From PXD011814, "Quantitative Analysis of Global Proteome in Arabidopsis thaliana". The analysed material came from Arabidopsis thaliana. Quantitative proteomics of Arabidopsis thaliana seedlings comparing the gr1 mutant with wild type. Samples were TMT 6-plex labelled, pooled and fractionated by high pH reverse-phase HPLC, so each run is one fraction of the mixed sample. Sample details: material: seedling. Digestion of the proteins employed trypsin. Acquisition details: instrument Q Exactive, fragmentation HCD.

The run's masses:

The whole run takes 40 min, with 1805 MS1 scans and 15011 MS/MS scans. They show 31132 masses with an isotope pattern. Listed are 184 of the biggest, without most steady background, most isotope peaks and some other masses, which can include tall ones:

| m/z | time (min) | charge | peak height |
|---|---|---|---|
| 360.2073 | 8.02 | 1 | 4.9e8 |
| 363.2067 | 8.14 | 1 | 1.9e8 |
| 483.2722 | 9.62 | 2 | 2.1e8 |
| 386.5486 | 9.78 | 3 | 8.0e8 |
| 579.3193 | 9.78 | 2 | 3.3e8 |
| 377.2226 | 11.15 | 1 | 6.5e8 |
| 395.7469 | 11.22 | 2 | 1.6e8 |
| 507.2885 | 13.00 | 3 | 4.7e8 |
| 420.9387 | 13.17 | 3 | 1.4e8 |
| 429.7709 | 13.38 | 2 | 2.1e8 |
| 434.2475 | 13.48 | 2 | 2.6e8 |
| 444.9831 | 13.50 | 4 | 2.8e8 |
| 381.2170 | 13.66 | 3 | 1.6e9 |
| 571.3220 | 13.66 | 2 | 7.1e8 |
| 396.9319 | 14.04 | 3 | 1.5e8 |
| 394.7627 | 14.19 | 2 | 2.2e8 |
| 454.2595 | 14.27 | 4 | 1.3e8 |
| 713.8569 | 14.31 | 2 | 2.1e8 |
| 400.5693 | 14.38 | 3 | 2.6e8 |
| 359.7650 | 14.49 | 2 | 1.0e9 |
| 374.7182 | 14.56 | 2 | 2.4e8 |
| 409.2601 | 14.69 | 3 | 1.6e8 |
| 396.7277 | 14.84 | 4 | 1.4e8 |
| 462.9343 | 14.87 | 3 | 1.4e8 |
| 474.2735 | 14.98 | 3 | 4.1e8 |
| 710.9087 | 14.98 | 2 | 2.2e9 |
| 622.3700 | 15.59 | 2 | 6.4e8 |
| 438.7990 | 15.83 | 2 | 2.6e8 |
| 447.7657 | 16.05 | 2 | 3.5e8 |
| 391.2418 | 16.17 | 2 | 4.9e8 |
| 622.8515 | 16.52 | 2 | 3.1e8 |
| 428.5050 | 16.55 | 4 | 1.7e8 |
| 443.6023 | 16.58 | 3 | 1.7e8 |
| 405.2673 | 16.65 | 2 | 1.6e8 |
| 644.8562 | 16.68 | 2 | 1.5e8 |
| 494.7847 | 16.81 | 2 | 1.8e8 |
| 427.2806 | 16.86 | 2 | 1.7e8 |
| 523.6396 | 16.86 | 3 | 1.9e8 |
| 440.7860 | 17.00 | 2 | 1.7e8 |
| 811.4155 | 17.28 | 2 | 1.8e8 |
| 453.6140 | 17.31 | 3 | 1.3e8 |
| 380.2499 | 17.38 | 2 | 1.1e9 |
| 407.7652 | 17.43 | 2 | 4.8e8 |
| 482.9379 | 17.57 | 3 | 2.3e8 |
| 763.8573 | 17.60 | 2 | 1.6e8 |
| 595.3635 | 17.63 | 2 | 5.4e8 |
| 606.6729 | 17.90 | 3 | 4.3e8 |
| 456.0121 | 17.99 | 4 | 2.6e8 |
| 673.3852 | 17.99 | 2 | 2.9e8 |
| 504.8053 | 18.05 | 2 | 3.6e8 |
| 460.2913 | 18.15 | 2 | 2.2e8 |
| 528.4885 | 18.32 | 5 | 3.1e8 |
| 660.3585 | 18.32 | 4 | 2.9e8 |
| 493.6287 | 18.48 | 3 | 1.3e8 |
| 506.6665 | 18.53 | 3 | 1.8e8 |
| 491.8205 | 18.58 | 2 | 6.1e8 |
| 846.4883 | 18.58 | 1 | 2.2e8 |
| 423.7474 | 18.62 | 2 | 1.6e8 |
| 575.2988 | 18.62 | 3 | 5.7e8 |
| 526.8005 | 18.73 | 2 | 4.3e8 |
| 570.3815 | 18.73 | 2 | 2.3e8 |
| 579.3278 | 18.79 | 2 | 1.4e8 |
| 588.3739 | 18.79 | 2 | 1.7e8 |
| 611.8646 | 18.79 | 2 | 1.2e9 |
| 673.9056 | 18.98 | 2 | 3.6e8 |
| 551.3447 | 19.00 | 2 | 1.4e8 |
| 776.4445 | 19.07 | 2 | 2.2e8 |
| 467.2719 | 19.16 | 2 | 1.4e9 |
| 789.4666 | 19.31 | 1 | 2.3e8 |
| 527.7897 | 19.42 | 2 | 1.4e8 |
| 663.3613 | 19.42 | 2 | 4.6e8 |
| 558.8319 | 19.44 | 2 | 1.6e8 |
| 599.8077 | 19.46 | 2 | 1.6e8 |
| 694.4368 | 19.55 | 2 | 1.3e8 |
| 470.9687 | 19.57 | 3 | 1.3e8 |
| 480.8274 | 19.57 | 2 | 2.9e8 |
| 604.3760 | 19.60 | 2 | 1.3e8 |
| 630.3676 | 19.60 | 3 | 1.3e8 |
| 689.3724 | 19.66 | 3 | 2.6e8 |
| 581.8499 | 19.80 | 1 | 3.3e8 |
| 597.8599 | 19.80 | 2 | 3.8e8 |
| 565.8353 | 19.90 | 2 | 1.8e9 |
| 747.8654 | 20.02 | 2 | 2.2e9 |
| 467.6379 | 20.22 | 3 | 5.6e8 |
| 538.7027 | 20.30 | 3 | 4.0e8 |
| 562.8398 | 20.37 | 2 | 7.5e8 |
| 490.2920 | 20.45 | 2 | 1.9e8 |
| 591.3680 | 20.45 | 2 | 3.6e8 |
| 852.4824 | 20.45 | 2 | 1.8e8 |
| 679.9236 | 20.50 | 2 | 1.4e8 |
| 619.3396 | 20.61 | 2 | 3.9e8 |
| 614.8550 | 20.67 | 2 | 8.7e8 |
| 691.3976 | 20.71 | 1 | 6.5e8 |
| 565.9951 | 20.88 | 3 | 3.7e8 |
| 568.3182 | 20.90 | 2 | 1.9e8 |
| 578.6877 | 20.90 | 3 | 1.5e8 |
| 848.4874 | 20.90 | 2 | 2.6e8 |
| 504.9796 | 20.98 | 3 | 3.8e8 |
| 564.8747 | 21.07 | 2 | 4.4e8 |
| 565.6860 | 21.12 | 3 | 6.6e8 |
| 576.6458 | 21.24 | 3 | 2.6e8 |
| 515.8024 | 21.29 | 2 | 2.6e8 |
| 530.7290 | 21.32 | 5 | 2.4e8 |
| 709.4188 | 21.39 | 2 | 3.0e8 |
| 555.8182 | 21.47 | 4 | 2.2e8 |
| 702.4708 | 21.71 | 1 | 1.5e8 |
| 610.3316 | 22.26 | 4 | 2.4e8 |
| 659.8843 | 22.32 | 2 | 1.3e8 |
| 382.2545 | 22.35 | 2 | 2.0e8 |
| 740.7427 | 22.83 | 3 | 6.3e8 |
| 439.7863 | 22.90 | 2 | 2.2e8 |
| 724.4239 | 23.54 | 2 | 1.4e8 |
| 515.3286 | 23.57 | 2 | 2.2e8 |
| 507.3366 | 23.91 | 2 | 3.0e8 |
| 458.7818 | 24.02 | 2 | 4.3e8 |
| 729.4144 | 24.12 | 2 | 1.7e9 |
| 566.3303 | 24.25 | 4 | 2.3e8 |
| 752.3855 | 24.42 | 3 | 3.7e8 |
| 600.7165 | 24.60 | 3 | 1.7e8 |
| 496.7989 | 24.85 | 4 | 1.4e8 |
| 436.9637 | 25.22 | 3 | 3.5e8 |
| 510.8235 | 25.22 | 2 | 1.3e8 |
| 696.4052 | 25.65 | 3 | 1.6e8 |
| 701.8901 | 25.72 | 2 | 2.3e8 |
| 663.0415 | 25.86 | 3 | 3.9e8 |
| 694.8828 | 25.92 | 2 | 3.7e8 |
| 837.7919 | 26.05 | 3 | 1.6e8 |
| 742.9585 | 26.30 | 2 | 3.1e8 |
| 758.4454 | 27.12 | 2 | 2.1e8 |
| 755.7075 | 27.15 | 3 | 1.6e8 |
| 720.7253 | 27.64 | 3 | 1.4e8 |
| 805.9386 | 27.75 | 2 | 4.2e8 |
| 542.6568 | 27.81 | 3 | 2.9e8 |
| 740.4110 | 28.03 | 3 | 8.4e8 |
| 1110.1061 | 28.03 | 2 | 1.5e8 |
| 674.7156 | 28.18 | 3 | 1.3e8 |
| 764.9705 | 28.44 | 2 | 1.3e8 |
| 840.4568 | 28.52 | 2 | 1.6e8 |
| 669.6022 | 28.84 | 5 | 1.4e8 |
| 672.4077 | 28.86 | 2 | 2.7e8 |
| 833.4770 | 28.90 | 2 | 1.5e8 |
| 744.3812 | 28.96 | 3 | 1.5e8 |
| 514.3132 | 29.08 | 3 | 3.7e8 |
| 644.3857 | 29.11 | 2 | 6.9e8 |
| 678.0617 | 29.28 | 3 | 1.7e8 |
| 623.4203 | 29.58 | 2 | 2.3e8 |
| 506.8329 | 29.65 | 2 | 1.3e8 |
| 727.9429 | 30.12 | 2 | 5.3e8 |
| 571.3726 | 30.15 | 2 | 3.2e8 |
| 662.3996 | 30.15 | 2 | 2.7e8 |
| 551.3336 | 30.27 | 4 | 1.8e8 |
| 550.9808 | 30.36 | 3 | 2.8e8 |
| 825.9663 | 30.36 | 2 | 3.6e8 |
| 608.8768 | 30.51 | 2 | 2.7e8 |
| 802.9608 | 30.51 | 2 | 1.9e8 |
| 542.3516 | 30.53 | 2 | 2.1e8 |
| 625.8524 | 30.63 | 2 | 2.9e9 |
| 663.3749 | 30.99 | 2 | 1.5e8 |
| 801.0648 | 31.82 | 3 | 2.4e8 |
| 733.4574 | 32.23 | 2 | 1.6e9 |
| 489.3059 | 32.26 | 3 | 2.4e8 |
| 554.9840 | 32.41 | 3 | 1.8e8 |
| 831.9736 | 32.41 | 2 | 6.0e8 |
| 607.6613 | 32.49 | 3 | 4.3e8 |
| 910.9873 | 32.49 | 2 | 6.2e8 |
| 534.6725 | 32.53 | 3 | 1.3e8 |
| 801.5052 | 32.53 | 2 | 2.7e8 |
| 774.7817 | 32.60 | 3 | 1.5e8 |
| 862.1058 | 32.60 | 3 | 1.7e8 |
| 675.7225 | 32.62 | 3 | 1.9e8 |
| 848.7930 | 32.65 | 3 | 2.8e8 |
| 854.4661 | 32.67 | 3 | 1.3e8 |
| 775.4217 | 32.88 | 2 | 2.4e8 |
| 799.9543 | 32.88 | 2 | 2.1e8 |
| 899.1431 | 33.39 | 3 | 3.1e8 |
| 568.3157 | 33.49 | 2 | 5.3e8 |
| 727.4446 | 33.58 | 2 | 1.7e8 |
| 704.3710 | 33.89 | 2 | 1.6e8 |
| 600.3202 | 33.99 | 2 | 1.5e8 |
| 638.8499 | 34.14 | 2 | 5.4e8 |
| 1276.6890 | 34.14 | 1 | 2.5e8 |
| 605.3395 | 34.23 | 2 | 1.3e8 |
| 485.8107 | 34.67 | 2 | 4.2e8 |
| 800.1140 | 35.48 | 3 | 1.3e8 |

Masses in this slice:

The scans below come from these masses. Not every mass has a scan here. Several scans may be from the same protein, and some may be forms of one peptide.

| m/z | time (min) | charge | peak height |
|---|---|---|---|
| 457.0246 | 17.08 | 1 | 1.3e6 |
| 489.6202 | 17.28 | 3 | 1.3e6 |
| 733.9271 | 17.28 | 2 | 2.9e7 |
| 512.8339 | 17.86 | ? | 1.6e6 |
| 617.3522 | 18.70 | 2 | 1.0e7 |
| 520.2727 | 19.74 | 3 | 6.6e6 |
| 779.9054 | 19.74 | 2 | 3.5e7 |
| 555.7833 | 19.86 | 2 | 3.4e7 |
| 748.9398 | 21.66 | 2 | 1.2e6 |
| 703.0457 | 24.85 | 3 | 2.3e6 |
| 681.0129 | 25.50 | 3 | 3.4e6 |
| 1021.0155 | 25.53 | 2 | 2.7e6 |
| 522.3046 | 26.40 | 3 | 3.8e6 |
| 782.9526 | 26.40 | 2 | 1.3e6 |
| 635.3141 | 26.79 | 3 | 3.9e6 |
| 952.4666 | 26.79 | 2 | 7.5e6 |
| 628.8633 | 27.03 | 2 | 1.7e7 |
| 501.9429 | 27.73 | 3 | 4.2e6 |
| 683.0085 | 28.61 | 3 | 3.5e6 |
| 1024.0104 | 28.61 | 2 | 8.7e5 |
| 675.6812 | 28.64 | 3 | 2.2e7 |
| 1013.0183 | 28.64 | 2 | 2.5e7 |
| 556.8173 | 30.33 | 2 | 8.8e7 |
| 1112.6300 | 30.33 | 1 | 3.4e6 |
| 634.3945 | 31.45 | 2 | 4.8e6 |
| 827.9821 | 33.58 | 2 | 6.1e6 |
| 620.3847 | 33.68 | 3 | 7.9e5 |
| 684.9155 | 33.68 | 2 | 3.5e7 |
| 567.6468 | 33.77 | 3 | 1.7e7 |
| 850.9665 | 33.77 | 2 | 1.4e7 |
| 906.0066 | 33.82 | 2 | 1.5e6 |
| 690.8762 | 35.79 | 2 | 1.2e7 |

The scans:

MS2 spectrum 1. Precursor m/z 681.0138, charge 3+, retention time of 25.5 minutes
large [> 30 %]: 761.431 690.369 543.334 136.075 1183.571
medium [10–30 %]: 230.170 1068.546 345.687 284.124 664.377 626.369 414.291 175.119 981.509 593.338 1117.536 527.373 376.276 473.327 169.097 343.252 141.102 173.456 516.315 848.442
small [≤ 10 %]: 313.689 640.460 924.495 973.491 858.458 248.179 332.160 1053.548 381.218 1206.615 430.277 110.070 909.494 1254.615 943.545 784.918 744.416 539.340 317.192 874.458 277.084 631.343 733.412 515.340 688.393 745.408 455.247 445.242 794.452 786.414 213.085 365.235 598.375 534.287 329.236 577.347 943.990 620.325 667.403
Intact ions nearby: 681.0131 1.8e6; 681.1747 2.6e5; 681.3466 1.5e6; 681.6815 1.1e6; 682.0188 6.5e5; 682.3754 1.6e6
Likeliest peptide: (tmt)-LAEM(ox)PADSGYPAYLAAR - 0.99
Fragment matches: 761.431 y7, 690.369 b4, 543.334 b3, 136.075 imm Y, 1183.571 y11, 230.170 whole tag, 1068.546 y10, 284.124 int(PAD), 664.377 y6, 626.369 b4-CH4SO, 414.291 b2, 175.119 y1, 981.509 y9, 593.338 y5, 1117.536 b9, 169.097 int(PA), 343.252 b1, 141.102 int(PA-CO), 924.495 y8, 973.491 b7, 858.458 b6, 332.160 int(YPA), 381.218 y7 2+, 430.277 y4, 1254.615 y12, 317.192 y3, 277.084 int(EM(ox)), 515.340 a3, 445.242 int(PAYL)

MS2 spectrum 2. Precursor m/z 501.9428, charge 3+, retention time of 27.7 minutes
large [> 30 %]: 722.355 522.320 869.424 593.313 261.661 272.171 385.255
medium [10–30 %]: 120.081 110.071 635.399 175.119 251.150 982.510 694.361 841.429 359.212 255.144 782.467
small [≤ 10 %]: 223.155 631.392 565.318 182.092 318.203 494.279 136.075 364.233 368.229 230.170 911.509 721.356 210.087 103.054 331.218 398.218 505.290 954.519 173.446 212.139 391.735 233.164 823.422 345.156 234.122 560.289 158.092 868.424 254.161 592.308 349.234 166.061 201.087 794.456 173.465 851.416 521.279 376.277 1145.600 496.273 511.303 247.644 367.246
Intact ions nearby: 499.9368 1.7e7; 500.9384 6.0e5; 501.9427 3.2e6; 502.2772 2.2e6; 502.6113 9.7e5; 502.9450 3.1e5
Likeliest peptide: (tmt)-EYAEFLHLPR - 0.99
Fragment matches: 722.355 b4, 869.424 b5, 593.313 b3, 261.661 y4 2+, 272.171 y2, 385.255 y3, 120.081 imm F, 110.071 imm H, 635.399 y5, 175.119 y1, 251.150 int(LH), 982.510 b6, 694.361 a4, 841.429 a5, 359.212 b1, 255.144 y2-NH3, 782.467 y6, 223.155 int(LH-CO), 565.318 a3, 318.203 y5 2+, 494.279 a2, 136.075 imm Y, 364.233 int(LHL), 368.229 y3-NH3, 230.170 whole tag, 911.509 y7, 331.218 a1, 398.218 int(FLH), 505.290 y4-NH3, 954.519 a6, 391.735 y6 2+, 560.289 b7 2+, 158.092 y1-NH3, 254.161 y2-H2O, 201.087 int(AE), 851.416 b5-H2O, 1145.600 y9, 511.303 int(FLHL), 367.246 y3-H2O

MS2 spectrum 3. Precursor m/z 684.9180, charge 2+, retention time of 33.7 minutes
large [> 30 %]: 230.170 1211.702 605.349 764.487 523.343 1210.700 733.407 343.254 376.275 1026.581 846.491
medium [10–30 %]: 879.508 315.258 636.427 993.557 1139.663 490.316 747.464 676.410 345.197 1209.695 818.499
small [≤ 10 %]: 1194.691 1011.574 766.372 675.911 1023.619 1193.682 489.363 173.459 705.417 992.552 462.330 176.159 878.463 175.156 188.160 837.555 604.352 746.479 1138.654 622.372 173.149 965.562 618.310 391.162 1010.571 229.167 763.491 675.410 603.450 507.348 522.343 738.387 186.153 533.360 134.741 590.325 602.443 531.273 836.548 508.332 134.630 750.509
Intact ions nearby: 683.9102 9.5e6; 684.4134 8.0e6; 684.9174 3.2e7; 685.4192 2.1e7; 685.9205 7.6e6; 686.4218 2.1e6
Likeliest peptide: (tmt)-LFDQIFK(tmt) - 0.99
Fragment matches: 230.170 whole tag, 605.349 b3, 764.487 y4, 523.343 y2, 733.407 b4, 343.254 b1, 376.275 y1, 1026.581 y6, 846.491 b5, 879.508 y5, 315.258 a1, 636.427 y3, 993.557 b6, 490.316 b2, 747.464 y4-NH3, 676.410 p-NH3 2+, 818.499 a5, 675.911 p-H2O 2+, 705.417 a4, 462.330 a2, 746.479 y4-H2O, 965.562 a6, 391.162 int(FDQ)
Another precursor seems to contribute: (tmt)-DWSFILK(tmt), charge 2, m/z 683.91; its peaks: 489.363 y2, 531.273 b2, 602.443 y3, 618.310 b3, 836.548 y5, 878.463 b5

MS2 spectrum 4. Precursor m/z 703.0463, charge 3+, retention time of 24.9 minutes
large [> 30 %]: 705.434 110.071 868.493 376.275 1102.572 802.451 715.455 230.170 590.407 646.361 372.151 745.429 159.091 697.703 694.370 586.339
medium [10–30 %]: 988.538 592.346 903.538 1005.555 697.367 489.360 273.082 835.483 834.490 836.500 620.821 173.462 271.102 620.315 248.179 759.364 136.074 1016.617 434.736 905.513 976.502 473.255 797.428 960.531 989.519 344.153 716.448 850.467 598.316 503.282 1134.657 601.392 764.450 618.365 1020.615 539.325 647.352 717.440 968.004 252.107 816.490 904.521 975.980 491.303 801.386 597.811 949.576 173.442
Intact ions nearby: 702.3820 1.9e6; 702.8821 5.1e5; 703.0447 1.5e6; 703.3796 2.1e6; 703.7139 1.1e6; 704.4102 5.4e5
Likeliest peptide: (tmt)-LSSEVGWNHYDTIK(tmt) - 0.99
Fragment matches: 705.434 y4, 110.071 imm H, 868.493 y5, 376.275 y1, 1102.572 b8, 802.451 b6, 230.170 whole tag, 590.407 y3, 646.361 b4, 745.429 b5, 159.091 imm W, 697.703 p-NH3 3+ iso1, 988.538 b7, 1005.555 y6, 697.367 p-NH3 3+, 489.360 y2, 620.821 b9 2+ iso1, 620.315 b9 2+, 759.364 b11 2+, 136.074 imm Y, 960.531 a7, 503.282 y6 2+, 618.365 a4, 252.107 int(NH)

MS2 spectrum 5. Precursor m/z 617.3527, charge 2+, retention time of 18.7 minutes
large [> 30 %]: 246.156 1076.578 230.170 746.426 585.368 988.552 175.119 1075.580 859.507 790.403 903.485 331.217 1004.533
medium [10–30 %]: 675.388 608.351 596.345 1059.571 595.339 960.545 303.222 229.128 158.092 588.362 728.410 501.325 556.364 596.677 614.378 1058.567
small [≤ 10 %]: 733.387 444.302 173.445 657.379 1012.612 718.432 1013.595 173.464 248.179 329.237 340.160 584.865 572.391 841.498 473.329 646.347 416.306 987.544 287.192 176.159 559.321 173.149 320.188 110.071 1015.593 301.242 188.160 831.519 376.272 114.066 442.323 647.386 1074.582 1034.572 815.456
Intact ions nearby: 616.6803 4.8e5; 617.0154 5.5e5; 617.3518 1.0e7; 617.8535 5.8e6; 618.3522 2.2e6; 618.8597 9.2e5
Likeliest peptide: (tmt)-TLGSSALEAR - 0.99
Fragment matches: 246.156 y2, 230.170 whole tag, 746.426 b6, 988.552 b8, 175.119 y1, 859.507 b7, 790.403 y8, 903.485 y9, 331.217 b1, 675.388 b5, 608.351 p-H2O 2+, 1059.571 b9, 303.222 a1, 229.128 y2-NH3, 158.092 y1-NH3, 588.362 b4, 728.410 b6-H2O, 501.325 b3, 733.387 y7, 444.302 b2, 657.379 b5-H2O, 718.432 a6, 841.498 b7-H2O, 473.329 a3, 646.347 y6, 416.306 a2, 559.321 y5, 831.519 a7

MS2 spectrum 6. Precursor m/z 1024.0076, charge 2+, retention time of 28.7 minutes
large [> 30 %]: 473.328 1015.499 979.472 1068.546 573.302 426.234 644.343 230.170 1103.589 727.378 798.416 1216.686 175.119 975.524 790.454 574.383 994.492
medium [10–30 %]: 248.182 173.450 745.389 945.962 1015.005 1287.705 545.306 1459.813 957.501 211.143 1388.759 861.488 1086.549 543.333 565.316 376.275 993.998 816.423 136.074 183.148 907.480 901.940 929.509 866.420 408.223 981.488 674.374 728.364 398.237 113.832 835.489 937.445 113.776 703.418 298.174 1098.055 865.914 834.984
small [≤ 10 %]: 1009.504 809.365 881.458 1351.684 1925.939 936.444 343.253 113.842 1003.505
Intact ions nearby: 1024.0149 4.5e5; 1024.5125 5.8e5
Likeliest peptide: (tmt)-LAEMPADSGYPAYLAAR plus a sodium ion in place of a proton (+21.982 Da), site not determined - 0.40
Fragment matches: 1015.499 p-NH3 2+, 979.472 b7, 1068.546 y10, 230.170 whole tag, 175.119 y1, 1015.005 p-H2O 2+, 565.316 b3, 136.074 imm Y, 343.253 b1

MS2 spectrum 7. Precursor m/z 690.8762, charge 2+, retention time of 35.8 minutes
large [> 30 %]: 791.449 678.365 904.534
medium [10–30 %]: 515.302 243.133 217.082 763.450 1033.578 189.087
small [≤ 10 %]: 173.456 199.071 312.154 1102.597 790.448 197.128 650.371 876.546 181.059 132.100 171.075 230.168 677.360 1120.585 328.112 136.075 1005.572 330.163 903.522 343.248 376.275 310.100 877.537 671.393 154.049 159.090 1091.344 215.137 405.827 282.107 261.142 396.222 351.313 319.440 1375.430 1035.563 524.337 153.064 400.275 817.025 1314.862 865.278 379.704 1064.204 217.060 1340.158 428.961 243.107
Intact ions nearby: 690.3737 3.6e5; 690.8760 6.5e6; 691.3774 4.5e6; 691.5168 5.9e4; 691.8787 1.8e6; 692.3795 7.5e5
Likeliest peptide: (tmt)-LGDYLIESEL - 0.99
Fragment matches: 791.449 b5, 678.365 b4, 904.534 b6, 515.302 b3, 243.133 y2-H2O, 217.082 int(ES), 763.450 a5, 1033.578 b7, 189.087 int(ES-CO), 199.071 int(ES-H2O), 1102.597 b8-H2O, 650.371 a4, 132.100 y1, 230.168 whole tag, 136.075 imm Y, 330.163 y3-H2O, 261.142 y2, 400.275 b2

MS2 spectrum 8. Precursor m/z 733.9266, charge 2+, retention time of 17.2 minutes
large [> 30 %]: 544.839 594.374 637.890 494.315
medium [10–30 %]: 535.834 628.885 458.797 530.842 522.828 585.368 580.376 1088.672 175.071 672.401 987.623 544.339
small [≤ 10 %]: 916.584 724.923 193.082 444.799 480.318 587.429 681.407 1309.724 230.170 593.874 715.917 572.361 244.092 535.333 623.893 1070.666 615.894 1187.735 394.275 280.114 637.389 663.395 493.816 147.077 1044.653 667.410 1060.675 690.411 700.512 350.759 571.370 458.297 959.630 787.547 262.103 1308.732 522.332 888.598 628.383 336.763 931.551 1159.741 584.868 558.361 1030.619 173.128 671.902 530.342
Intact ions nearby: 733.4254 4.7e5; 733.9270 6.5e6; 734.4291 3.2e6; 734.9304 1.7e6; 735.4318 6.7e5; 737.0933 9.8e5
Likeliest peptide: (tmt)-K(tmt)LSEATVSSS - 0.99
Fragment matches: 544.839 b6 2+, 594.374 b7 2+, 637.890 b8 2+, 494.315 b5 2+, 535.834 b6-H2O 2+, 628.885 b8-H2O 2+, 585.368 b7-H2O 2+, 1088.672 b6, 175.071 y2-H2O, 672.401 b9-H2O 2+, 987.623 b5, 916.584 b4, 724.923 p-H2O 2+, 193.082 y2, 587.429 b1, 681.407 b9 2+, 230.170 whole tag, 1070.666 b6-H2O, 1187.735 b7, 280.114 y3, 1060.675 a6, 700.512 b2, 959.630 a5, 787.547 b3, 262.103 y3-H2O, 1159.741 a7

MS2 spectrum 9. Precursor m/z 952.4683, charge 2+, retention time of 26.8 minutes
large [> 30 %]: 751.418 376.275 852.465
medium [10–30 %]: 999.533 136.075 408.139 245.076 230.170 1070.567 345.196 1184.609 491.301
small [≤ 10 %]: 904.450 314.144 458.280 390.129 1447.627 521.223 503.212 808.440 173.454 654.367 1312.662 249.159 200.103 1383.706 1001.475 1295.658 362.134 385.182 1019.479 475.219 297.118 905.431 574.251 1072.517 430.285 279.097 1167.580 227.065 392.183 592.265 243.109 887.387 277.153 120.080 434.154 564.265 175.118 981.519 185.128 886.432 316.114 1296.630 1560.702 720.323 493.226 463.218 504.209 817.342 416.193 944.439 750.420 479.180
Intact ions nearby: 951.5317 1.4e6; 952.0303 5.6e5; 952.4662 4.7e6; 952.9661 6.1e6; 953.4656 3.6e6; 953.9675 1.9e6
Likeliest peptide: EDYLAQNAFTPYDK(tmt) - 0.99
Fragment matches: 751.418 y4, 376.275 y1, 852.465 y5, 999.533 y6, 136.075 imm Y, 408.139 b3, 245.076 b2, 230.170 whole tag, 1070.567 y7, 1184.609 y8, 491.301 y2, 314.144 int(AQN), 390.129 b3-H2O, 521.223 b4, 503.212 b4-H2O, 654.367 y3, 1312.662 y9, 249.159 int(YL-CO), 200.103 int(AQ), 1383.706 y10, 385.182 int(AQNA), 574.251 b5-H2O, 279.097 int(DY), 1167.580 y8-NH3, 227.065 b2-H2O, 392.183 int(DYL), 592.265 b5, 243.109 int(QN), 887.387 b8-H2O, 277.153 int(YL), 120.080 imm F, 564.265 a5, 981.519 y6-H2O, 185.128 int(LA), 720.323 b6, 493.226 a4, 463.218 int(DYLA), 817.342 b7-NH3

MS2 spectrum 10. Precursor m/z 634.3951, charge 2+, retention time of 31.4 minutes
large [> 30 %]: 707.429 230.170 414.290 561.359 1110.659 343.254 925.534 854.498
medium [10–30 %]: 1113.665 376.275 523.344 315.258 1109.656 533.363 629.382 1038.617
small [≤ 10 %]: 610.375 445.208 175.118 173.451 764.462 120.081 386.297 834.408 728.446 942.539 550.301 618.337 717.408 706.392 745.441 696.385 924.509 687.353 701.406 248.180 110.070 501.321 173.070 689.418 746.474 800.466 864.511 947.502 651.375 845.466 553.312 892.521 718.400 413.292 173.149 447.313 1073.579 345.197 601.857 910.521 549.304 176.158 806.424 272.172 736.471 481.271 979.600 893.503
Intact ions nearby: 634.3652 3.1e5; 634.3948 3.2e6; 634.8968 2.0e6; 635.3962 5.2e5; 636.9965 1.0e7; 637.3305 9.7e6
Likeliest peptide: (tmt)-LAFPSFK(tmt) - 0.99
Fragment matches: 707.429 y4, 230.170 whole tag, 414.290 b2, 561.359 b3, 343.254 b1, 925.534 y6, 854.498 y5, 376.275 y1, 523.344 y2, 315.258 a1, 533.363 a3, 610.375 y3, 120.081 imm F, 386.297 a2, 745.441 b5, 689.418 y4-H2O, 864.511 a6, 892.521 b6

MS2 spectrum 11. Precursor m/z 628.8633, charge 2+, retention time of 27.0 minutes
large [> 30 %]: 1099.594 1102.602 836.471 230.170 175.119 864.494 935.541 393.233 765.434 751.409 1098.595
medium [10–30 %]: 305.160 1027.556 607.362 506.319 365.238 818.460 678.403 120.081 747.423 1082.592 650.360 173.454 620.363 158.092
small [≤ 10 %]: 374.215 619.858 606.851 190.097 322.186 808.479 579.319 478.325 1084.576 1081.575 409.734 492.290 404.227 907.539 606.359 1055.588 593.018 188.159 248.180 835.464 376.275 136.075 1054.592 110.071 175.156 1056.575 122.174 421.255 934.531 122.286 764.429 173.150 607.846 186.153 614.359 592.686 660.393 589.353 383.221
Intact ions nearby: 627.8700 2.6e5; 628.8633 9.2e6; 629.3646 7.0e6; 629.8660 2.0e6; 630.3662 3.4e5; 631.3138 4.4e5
Likeliest peptide: (tmt)-YLTASAVFR - 0.99
Fragment matches: 836.471 b6, 230.170 whole tag, 175.119 y1, 864.494 y8, 935.541 b7, 393.233 b1, 765.434 b5, 751.409 y7, 305.160 y2-NH3, 607.362 b3, 506.319 b2, 365.238 a1, 818.460 b6-H2O, 678.403 b4, 120.081 imm F, 747.423 b5-H2O, 650.360 y6, 620.363 p-H2O 2+ iso1, 158.092 y1-NH3, 619.858 p-H2O 2+, 322.186 y2, 808.479 a6, 579.319 y5, 478.325 a2, 492.290 y4, 404.227 y3-NH3, 907.539 a7, 136.075 imm Y, 421.255 y3, 660.393 b4-H2O, 589.353 b3-H2O

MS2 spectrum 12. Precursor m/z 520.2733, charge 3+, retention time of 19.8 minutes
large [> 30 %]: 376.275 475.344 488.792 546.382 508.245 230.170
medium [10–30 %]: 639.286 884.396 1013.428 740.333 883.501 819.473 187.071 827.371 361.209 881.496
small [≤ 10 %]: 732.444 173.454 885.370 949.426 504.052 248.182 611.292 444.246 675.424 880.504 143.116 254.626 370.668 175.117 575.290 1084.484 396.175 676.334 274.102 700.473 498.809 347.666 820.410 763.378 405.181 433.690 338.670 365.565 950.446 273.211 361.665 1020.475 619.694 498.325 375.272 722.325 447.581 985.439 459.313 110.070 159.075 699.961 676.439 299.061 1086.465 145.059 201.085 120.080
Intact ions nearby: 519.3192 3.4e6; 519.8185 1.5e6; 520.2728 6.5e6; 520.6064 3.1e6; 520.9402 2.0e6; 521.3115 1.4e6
Likeliest peptide: (tmt)-MM(ox)MTSGEAVK(tmt) - 0.95; alternatively (tmt)-M(ox)MMTSGEAVK(tmt) - 0.05
The fragments leave the site open.
Fragment matches (best match): 376.275 y1, 475.344 y2, 546.382 y3, 508.245 b2, 230.170 whole tag, 639.286 b3, 884.396 b6, 1013.428 b7, 740.333 b4, 819.473 y6, 187.071 int(GE), 827.371 b5, 361.209 b1, 732.444 y5, 949.426 b7-CH4SO, 611.292 a3, 444.246 b2-CH4SO, 675.424 y4, 575.290 b3-CH4SO, 676.334 b4-CH4SO, 274.102 int(SGE), 1020.475 b8-CH4SO, 722.325 b4-H2O, 985.439 a7, 159.075 int(GE-CO), 145.059 int(SG), 201.085 int(EA)

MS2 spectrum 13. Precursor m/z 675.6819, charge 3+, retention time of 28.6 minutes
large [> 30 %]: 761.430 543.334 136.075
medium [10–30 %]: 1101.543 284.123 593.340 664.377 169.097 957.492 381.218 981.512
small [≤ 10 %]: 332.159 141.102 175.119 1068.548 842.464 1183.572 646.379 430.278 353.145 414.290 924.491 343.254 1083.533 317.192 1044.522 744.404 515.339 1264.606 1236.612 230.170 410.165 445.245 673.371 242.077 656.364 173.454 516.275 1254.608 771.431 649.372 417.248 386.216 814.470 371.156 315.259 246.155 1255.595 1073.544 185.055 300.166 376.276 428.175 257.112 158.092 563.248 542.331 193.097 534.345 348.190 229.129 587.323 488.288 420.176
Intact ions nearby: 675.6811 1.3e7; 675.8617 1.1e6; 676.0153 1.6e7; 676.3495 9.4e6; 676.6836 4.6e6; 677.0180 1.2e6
Compared with scan 1, the neutral mass is about 16.00 Da lighter. The peaks in common include that scan's y6, y7, y7 2+, y8, y9, y10, y11 and y12. Moved by the same mass: scan 1's b6 to 842.464, b7 to 957.492, b9 to 1101.543.
Likeliest peptide: (tmt)-LAEMPADSGYPAYLAAR - 0.99
Fragment matches: 761.430 y7, 543.334 b3, 136.075 imm Y, 1101.543 b9, 284.123 int(PAD), 593.340 y5, 664.377 y6, 169.097 int(PA), 957.492 b7, 381.218 y7 2+, 981.512 y9, 332.159 int(YPA), 141.102 int(PA-CO), 175.119 y1, 1068.548 y10, 842.464 b6, 1183.572 y11, 430.278 y4, 414.290 b2, 924.491 y8, 343.254 b1, 1083.533 b9-H2O, 317.192 y3, 1044.522 b8, 744.404 y7-NH3, 515.339 a3, 1264.606 b10, 1236.612 a10, 230.170 whole tag, 445.245 int(PAYL), 656.364 b4-H2O, 1254.608 y12, 771.431 b5, 814.470 a6, 371.156 int(PADS), 315.259 a1, 246.155 y2, 1073.544 a9, 300.166 y3-NH3, 428.175 int(PADSG), 158.092 y1-NH3, 348.190 int(AYL), 229.129 y2-NH3

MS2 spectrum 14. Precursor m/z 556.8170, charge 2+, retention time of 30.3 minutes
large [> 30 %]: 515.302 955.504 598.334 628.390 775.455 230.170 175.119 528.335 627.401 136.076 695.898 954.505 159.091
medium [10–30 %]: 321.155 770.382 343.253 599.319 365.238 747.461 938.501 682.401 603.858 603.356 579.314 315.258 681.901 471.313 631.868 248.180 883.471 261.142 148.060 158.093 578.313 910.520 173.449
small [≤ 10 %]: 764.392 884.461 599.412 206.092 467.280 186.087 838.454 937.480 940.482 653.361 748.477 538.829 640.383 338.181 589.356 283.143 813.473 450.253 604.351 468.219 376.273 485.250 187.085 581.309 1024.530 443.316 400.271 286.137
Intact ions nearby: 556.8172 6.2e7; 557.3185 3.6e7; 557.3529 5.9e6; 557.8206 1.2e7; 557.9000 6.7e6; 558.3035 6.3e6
Likeliest peptide: (tmt)-LGDLFYR - 0.95
Fragment matches: 515.302 b3, 598.334 y4, 628.390 b4, 775.455 b5, 230.170 whole tag, 175.119 y1, 136.076 imm Y, 321.155 y2-NH3, 770.382 y6, 343.253 b1, 747.461 a5, 315.258 a1, 158.093 y1-NH3, 338.181 y2, 468.219 y3-NH3, 485.250 y3, 581.309 y4-NH3, 400.271 b2, 286.137 int(GDL)

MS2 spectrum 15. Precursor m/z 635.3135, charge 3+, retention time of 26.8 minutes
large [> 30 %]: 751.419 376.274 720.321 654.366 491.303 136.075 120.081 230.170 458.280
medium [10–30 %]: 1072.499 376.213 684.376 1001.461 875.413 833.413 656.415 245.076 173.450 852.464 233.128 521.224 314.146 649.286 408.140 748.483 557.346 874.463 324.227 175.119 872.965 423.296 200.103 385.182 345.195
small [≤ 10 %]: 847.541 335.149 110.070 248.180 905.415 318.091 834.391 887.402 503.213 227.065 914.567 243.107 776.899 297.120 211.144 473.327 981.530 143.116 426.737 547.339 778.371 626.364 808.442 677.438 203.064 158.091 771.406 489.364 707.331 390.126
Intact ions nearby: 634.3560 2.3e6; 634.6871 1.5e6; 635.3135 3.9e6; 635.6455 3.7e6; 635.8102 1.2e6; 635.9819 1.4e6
Same neutral mass as scan 9, in a different charge state and at about the same time. Recurring here: scan 9's b3, b4, b6, y1, y2, y3, y4 and y5.
Likeliest peptide: EDYLAQNAFTPYDK(tmt) - 0.99
Fragment matches: 751.419 y4, 376.274 y1, 720.321 b6, 654.366 y3, 491.303 y2, 136.075 imm Y, 120.081 imm F, 230.170 whole tag, 376.213 y4 2+, 245.076 b2, 852.464 y5, 521.224 b4, 314.146 int(AQN), 408.140 b3, 200.103 int(AQ), 385.182 int(AQNA), 503.213 b4-H2O, 227.065 b2-H2O, 243.107 int(QN), 981.530 y6-H2O, 426.737 y5 2+, 390.126 b3-H2O

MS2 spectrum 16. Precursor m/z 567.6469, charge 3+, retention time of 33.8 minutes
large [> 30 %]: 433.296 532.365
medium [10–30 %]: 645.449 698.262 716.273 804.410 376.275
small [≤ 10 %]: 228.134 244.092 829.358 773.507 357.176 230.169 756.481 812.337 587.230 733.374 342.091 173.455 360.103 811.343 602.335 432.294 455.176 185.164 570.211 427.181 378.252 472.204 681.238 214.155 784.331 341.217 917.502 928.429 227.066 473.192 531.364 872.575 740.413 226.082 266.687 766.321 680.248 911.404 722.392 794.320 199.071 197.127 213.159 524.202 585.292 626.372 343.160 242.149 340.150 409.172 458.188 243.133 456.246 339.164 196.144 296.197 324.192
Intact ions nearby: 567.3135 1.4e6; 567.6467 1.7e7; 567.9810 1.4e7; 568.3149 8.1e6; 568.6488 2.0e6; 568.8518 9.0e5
Likeliest peptide: EDDLNEIVQLVGK(tmt) - 0.99
Fragment matches: 433.296 y2, 532.365 y3, 645.449 y4, 698.262 b6-H2O, 716.273 b6, 376.275 y1, 228.134 int(LN), 244.092 int(NE), 829.358 b7, 773.507 y5, 357.176 int(LNE), 230.169 whole tag, 756.481 y5-NH3, 812.337 b7-NH3, 587.230 b5, 342.091 b3-H2O, 360.103 b3, 811.343 b7-H2O, 455.176 b4-H2O, 185.164 int(IV-CO), 472.204 int(DLNE), 214.155 int(QL-CO), 341.217 int(IVQ), 928.429 b8, 227.066 b2-H2O, 473.192 b4, 872.575 y6, 226.082 int(NE-H2O), 266.687 y3 2+, 911.404 b8-NH3, 213.159 int(IV), 343.160 int(DLN), 242.149 int(QL), 458.188 int(DDLN), 243.133 int(EI), 456.246 int(NEIV), 339.164 int(LNE-H2O)

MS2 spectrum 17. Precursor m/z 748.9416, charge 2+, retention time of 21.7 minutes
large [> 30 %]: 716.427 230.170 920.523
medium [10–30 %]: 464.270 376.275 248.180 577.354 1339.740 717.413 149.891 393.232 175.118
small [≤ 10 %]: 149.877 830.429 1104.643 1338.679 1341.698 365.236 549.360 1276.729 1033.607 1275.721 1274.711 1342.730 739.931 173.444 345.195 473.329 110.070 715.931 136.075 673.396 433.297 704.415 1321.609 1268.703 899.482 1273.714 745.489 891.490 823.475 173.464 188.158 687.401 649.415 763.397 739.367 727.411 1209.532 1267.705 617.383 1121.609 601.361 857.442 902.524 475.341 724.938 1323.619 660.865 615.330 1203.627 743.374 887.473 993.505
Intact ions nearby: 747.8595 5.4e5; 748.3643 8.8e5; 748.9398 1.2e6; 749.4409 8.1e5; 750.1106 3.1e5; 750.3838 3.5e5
Likeliest peptide: (tmt)-YALPSSSSVK(tmt) - 0.99
Fragment matches: 230.170 whole tag, 920.523 y7, 464.270 b2, 376.275 y1, 577.354 b3, 393.232 b1, 1104.643 y9, 365.236 a1, 549.360 a3, 1033.607 y8, 739.931 p-H2O 2+, 136.075 imm Y, 823.475 y6, 649.415 y4, 1121.609 b9, 902.524 y7-H2O, 475.341 y2

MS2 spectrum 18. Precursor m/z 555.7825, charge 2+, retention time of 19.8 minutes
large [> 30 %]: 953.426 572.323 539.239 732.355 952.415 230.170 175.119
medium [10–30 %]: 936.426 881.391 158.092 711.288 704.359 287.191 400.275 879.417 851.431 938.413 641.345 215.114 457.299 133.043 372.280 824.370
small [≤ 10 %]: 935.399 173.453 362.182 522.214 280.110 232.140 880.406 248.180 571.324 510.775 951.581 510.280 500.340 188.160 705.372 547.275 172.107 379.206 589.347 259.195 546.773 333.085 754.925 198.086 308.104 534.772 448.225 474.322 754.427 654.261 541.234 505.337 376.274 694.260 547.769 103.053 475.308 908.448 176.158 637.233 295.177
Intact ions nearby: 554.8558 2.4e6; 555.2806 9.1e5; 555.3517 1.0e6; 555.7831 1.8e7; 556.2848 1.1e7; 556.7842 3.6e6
Likeliest peptide: (tmt)-GIGDC(cam)FGR - 0.99
Fragment matches: 572.323 b4, 539.239 y4, 732.355 b5, 230.170 whole tag, 175.119 y1, 158.092 y1-NH3, 711.288 y6, 704.359 a5, 287.191 b1, 400.275 b2, 879.417 b6, 851.431 a6, 215.114 y2-NH3, 457.299 b3, 133.043 imm C(cam), 372.280 a2, 824.370 y7, 362.182 y3-NH3, 522.214 y4-NH3, 280.110 int(C(cam)F-CO), 232.140 y2, 547.275 p-H2O 2+ iso1, 379.206 y3, 259.195 a1, 546.773 p-H2O 2+, 333.085 int(GDC(cam)), 308.104 int(C(cam)F), 654.261 y5, 694.260 y6-NH3, 637.233 y5-NH3

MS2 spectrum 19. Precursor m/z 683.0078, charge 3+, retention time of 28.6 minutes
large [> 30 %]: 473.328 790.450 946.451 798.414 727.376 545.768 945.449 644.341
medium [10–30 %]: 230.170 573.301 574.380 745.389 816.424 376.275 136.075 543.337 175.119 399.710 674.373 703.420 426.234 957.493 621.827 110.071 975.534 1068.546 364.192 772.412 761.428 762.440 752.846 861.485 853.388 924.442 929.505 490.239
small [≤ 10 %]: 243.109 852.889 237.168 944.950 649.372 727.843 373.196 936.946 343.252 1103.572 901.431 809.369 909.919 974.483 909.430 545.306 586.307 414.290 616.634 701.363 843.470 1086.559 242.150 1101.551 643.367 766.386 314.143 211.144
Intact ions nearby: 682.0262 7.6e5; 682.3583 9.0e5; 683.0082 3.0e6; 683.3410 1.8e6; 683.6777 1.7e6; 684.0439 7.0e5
Likeliest peptide: no confident match

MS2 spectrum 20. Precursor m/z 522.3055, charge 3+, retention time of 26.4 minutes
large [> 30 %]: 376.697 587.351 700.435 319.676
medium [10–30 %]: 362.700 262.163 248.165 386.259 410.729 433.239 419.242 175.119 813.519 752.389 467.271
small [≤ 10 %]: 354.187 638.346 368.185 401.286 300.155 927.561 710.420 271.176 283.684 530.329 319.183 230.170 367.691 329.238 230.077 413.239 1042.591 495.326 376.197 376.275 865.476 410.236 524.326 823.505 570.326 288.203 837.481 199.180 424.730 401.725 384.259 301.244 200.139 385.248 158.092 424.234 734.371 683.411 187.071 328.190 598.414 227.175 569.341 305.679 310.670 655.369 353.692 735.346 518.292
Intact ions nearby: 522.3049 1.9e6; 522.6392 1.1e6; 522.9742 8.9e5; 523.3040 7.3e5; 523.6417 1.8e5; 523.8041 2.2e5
Likeliest peptide: (tmt)-VGHDNLIGEIIR - 0.99
Fragment matches: 376.697 b5 2+, 587.351 y5, 700.435 y6, 319.676 b4 2+, 262.163 b3 2+, 386.259 b2, 433.239 b6 2+, 175.119 y1, 813.519 y7, 752.389 b5, 638.346 b4, 368.185 b5-NH3 2+, 401.286 y3, 300.155 int(IGE), 927.561 y8, 271.176 y2-NH3, 530.329 y4, 230.170 whole tag, 367.691 b5-H2O 2+, 329.238 b1, 230.077 int(DN), 413.239 int(LIGE), 1042.591 y9, 495.326 a3, 865.476 b6, 570.326 y5-NH3, 288.203 y2, 837.481 a6, 199.180 int(LI-CO), 424.730 b6-NH3 2+, 384.259 y3-NH3, 301.244 a1, 158.092 y1-NH3, 424.234 b6-H2O 2+, 734.371 b5-H2O, 683.411 y6-NH3, 187.071 int(GE), 227.175 int(LI), 569.341 y5-H2O, 310.670 b4-H2O 2+, 518.292 b8 2+

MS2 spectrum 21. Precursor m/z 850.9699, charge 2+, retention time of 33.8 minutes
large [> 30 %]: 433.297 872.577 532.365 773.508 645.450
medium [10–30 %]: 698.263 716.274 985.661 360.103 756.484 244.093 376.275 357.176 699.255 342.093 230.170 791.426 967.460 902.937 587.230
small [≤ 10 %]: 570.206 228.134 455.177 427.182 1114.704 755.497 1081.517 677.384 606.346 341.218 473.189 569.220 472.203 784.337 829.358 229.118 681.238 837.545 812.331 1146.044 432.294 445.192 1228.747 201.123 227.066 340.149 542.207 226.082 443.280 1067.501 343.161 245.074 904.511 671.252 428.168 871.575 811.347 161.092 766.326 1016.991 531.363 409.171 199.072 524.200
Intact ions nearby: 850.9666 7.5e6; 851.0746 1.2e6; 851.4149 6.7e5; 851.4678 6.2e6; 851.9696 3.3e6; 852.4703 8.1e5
Same neutral mass as scan 16, in a different charge state and at about the same time. Shared peaks include that scan's b6, b7, y1, y2, y3, y4, y5 and y6.
Likeliest peptide: EDDLNEIVQLVGK(tmt) - 0.99
Fragment matches: 433.297 y2, 872.577 y6, 532.365 y3, 773.508 y5, 645.450 y4, 698.263 b6-H2O, 716.274 b6, 985.661 y7, 360.103 b3, 756.484 y5-NH3, 244.093 int(NE), 376.275 y1, 357.176 int(LNE), 342.093 b3-H2O, 230.170 whole tag, 587.230 b5, 570.206 b5-NH3, 228.134 int(LN), 455.177 b4-H2O, 1114.704 y8, 341.218 int(IVQ), 473.189 b4, 569.220 b5-H2O, 472.203 int(DLNE), 829.358 b7, 229.118 int(DL), 812.331 b7-NH3, 445.192 a4, 1228.747 y9, 201.123 int(DL-CO), 227.066 b2-H2O, 226.082 int(NE-H2O), 343.161 int(DLN), 245.074 b2, 811.347 b7-H2O

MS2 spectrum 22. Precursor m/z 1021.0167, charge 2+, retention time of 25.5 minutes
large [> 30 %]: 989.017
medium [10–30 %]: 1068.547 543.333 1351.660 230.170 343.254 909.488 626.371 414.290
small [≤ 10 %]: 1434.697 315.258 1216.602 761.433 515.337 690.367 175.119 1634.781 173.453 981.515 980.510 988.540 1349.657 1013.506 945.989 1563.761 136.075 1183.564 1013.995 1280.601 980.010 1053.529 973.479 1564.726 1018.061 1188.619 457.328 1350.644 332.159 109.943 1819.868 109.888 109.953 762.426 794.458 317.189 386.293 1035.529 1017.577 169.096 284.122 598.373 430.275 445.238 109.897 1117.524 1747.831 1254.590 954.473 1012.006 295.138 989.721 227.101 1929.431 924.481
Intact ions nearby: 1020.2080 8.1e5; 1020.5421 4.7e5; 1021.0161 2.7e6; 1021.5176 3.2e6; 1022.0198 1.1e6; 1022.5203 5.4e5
Same neutral mass as scan 1, in a different charge state and at about the same time. Shared peaks include scan 1's y3, y4, y7, y8, y9, y10, y11 and y12.
Likeliest peptide: (tmt)-LAEM(ox)PADSGYPAYLAAR - 0.99
Fragment matches: 989.017 p-CH4SO 2+, 1068.547 y10, 543.333 b3, 1351.660 y13, 230.170 whole tag, 343.254 b1, 909.488 b7-CH4SO, 626.371 b4-CH4SO, 414.290 b2, 1434.697 y14-CH4SO, 315.258 a1, 1216.602 b10-CH4SO, 761.433 y7, 515.337 a3, 690.367 b4, 175.119 y1, 1634.781 y16-CH4SO, 981.515 y9, 136.075 imm Y, 1183.564 y11, 1280.601 b10, 973.479 b7, 332.159 int(YPA), 794.458 b6-CH4SO, 317.189 y3, 386.293 a2, 284.122 int(PAD), 430.275 y4, 1117.524 b9, 1254.590 y12, 1012.006 p-H2O 2+, 924.481 y8

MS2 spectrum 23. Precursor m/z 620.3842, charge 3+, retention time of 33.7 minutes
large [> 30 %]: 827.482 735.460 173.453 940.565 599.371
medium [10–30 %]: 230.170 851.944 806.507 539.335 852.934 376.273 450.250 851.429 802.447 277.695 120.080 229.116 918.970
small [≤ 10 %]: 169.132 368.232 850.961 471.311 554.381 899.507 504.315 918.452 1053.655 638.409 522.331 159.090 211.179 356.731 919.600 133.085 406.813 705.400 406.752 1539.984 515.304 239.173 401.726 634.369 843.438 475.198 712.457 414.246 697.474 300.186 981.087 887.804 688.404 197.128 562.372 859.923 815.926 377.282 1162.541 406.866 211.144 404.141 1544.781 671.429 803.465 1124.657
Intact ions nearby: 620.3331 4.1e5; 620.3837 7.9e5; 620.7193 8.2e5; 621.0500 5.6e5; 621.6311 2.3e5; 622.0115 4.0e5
Likeliest peptide: (tmt)-LGAQLDILAPVK(tmt)Y - 0.99
Fragment matches: 827.482 b6, 735.460 y4, 940.565 b7, 599.371 b4, 230.170 whole tag, 806.507 y5, 539.335 y2, 229.116 int(LD), 169.132 int(PV-CO), 368.232 y4 2+, 471.311 b3, 1053.655 b8, 638.409 y3, 712.457 b5, 197.128 int(PV)

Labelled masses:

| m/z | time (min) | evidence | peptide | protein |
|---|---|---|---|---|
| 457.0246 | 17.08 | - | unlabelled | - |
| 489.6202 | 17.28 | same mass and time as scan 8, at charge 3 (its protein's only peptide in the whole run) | (tmt)-K(tmt)LSEATVSSS | PDS (rests on one peptide) |
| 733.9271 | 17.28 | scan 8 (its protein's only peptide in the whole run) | (tmt)-K(tmt)LSEATVSSS | PDS (rests on one peptide) |
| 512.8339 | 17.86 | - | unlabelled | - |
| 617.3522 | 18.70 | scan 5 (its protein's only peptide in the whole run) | (tmt)-TLGSSALEAR | Importin N-terminal domain-containing protein (A0A178VBV4) (rests on one peptide) |
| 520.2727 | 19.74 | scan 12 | (tmt)-MM(ox)MTSGEAVK(tmt) (site uncertain) | AAC1 (or a close relative) |
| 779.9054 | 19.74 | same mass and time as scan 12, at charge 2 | (tmt)-MM(ox)MTSGEAVK(tmt) (site uncertain) | AAC1 (or a close relative) |
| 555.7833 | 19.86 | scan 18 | (tmt)-GIGDC(cam)FGR | AAC1 |
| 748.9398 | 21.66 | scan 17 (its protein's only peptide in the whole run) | (tmt)-YALPSSSSVK(tmt) | CRYD (rests on one peptide) |
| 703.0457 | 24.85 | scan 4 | (tmt)-LSSEVGWNHYDTIK(tmt) | RPL13AD (or a close relative) |
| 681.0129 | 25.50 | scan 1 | (tmt)-LAEM(ox)PADSGYPAYLAAR | VHA-A |
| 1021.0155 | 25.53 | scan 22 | (tmt)-LAEM(ox)PADSGYPAYLAAR | VHA-A |
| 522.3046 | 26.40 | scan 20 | (tmt)-VGHDNLIGEIIR | VHA-A |
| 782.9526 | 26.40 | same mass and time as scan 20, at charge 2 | (tmt)-VGHDNLIGEIIR | VHA-A |
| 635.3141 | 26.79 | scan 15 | EDYLAQNAFTPYDK(tmt) | VHA-A |
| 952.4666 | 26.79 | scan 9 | EDYLAQNAFTPYDK(tmt) | VHA-A |
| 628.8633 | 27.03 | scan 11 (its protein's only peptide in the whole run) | (tmt)-YLTASAVFR | TUBB4 (or a close relative) (rests on one peptide) |
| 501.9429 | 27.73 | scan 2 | (tmt)-EYAEFLHLPR | DRP1A |
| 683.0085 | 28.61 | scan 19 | unlabelled | - |
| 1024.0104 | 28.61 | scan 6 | (tmt)-LAEMPADSGYPAYLAAR with a sodium ion in place of a proton (+21.982 Da); the site is not settled (only a guess) | VHA-A, if the peptide is right |
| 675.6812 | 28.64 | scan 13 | (tmt)-LAEMPADSGYPAYLAAR | VHA-A |
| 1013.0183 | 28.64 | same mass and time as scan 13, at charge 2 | (tmt)-LAEMPADSGYPAYLAAR | VHA-A |
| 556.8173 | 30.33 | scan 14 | (tmt)-LGDLFYR | VHA-A |
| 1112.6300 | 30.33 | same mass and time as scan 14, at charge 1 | (tmt)-LGDLFYR | VHA-A |
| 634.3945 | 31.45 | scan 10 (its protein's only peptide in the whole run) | (tmt)-LAFPSFK(tmt) | TPR2 (rests on one peptide) |
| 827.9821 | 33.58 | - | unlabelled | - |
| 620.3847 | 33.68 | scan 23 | (tmt)-LGAQLDILAPVK(tmt)Y | RPL13AD |
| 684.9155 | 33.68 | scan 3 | (tmt)-LFDQIFK(tmt) | DRP1A |
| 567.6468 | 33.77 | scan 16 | EDDLNEIVQLVGK(tmt) | VHA-A |
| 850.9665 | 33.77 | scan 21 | EDDLNEIVQLVGK(tmt) | VHA-A |
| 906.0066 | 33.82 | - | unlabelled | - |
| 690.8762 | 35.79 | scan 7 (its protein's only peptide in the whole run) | (tmt)-LGDYLIESEL | PRF1 (rests on one peptide) |

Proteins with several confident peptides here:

- Scans 1, 9, 13, 14, 15, 16, 20, 21 and 22: 5 peptides of V-type proton ATPase catalytic subunit A (VHA-A, O23654). These scans cover residues 48-59, 368-384, 489-501, 520-533 and 578-584 of its 623 residues. Scan 6 may belong here too.
- Scans 2 and 3: 2 peptides of Phragmoplastin DRP1A (DRP1A, P42697). These scans cover residues 85-94 and 341-347 of its 610 residues.
- Scans 4 and 23: 2 peptides of Large ribosomal subunit protein uL13w (RPL13AD, Q9FKC0). These scans cover residues 146-159 and 194-206 of its 206 residues. 1 of the peptides could also come from a close relative.
- Scans 12 and 18: 2 peptides of ADP,ATP carrier protein 1, mitochondrial (AAC1, P31167). These scans cover residues 126-133 and 314-323 of its 381 residues. 1 of the peptides could also come from a close relative.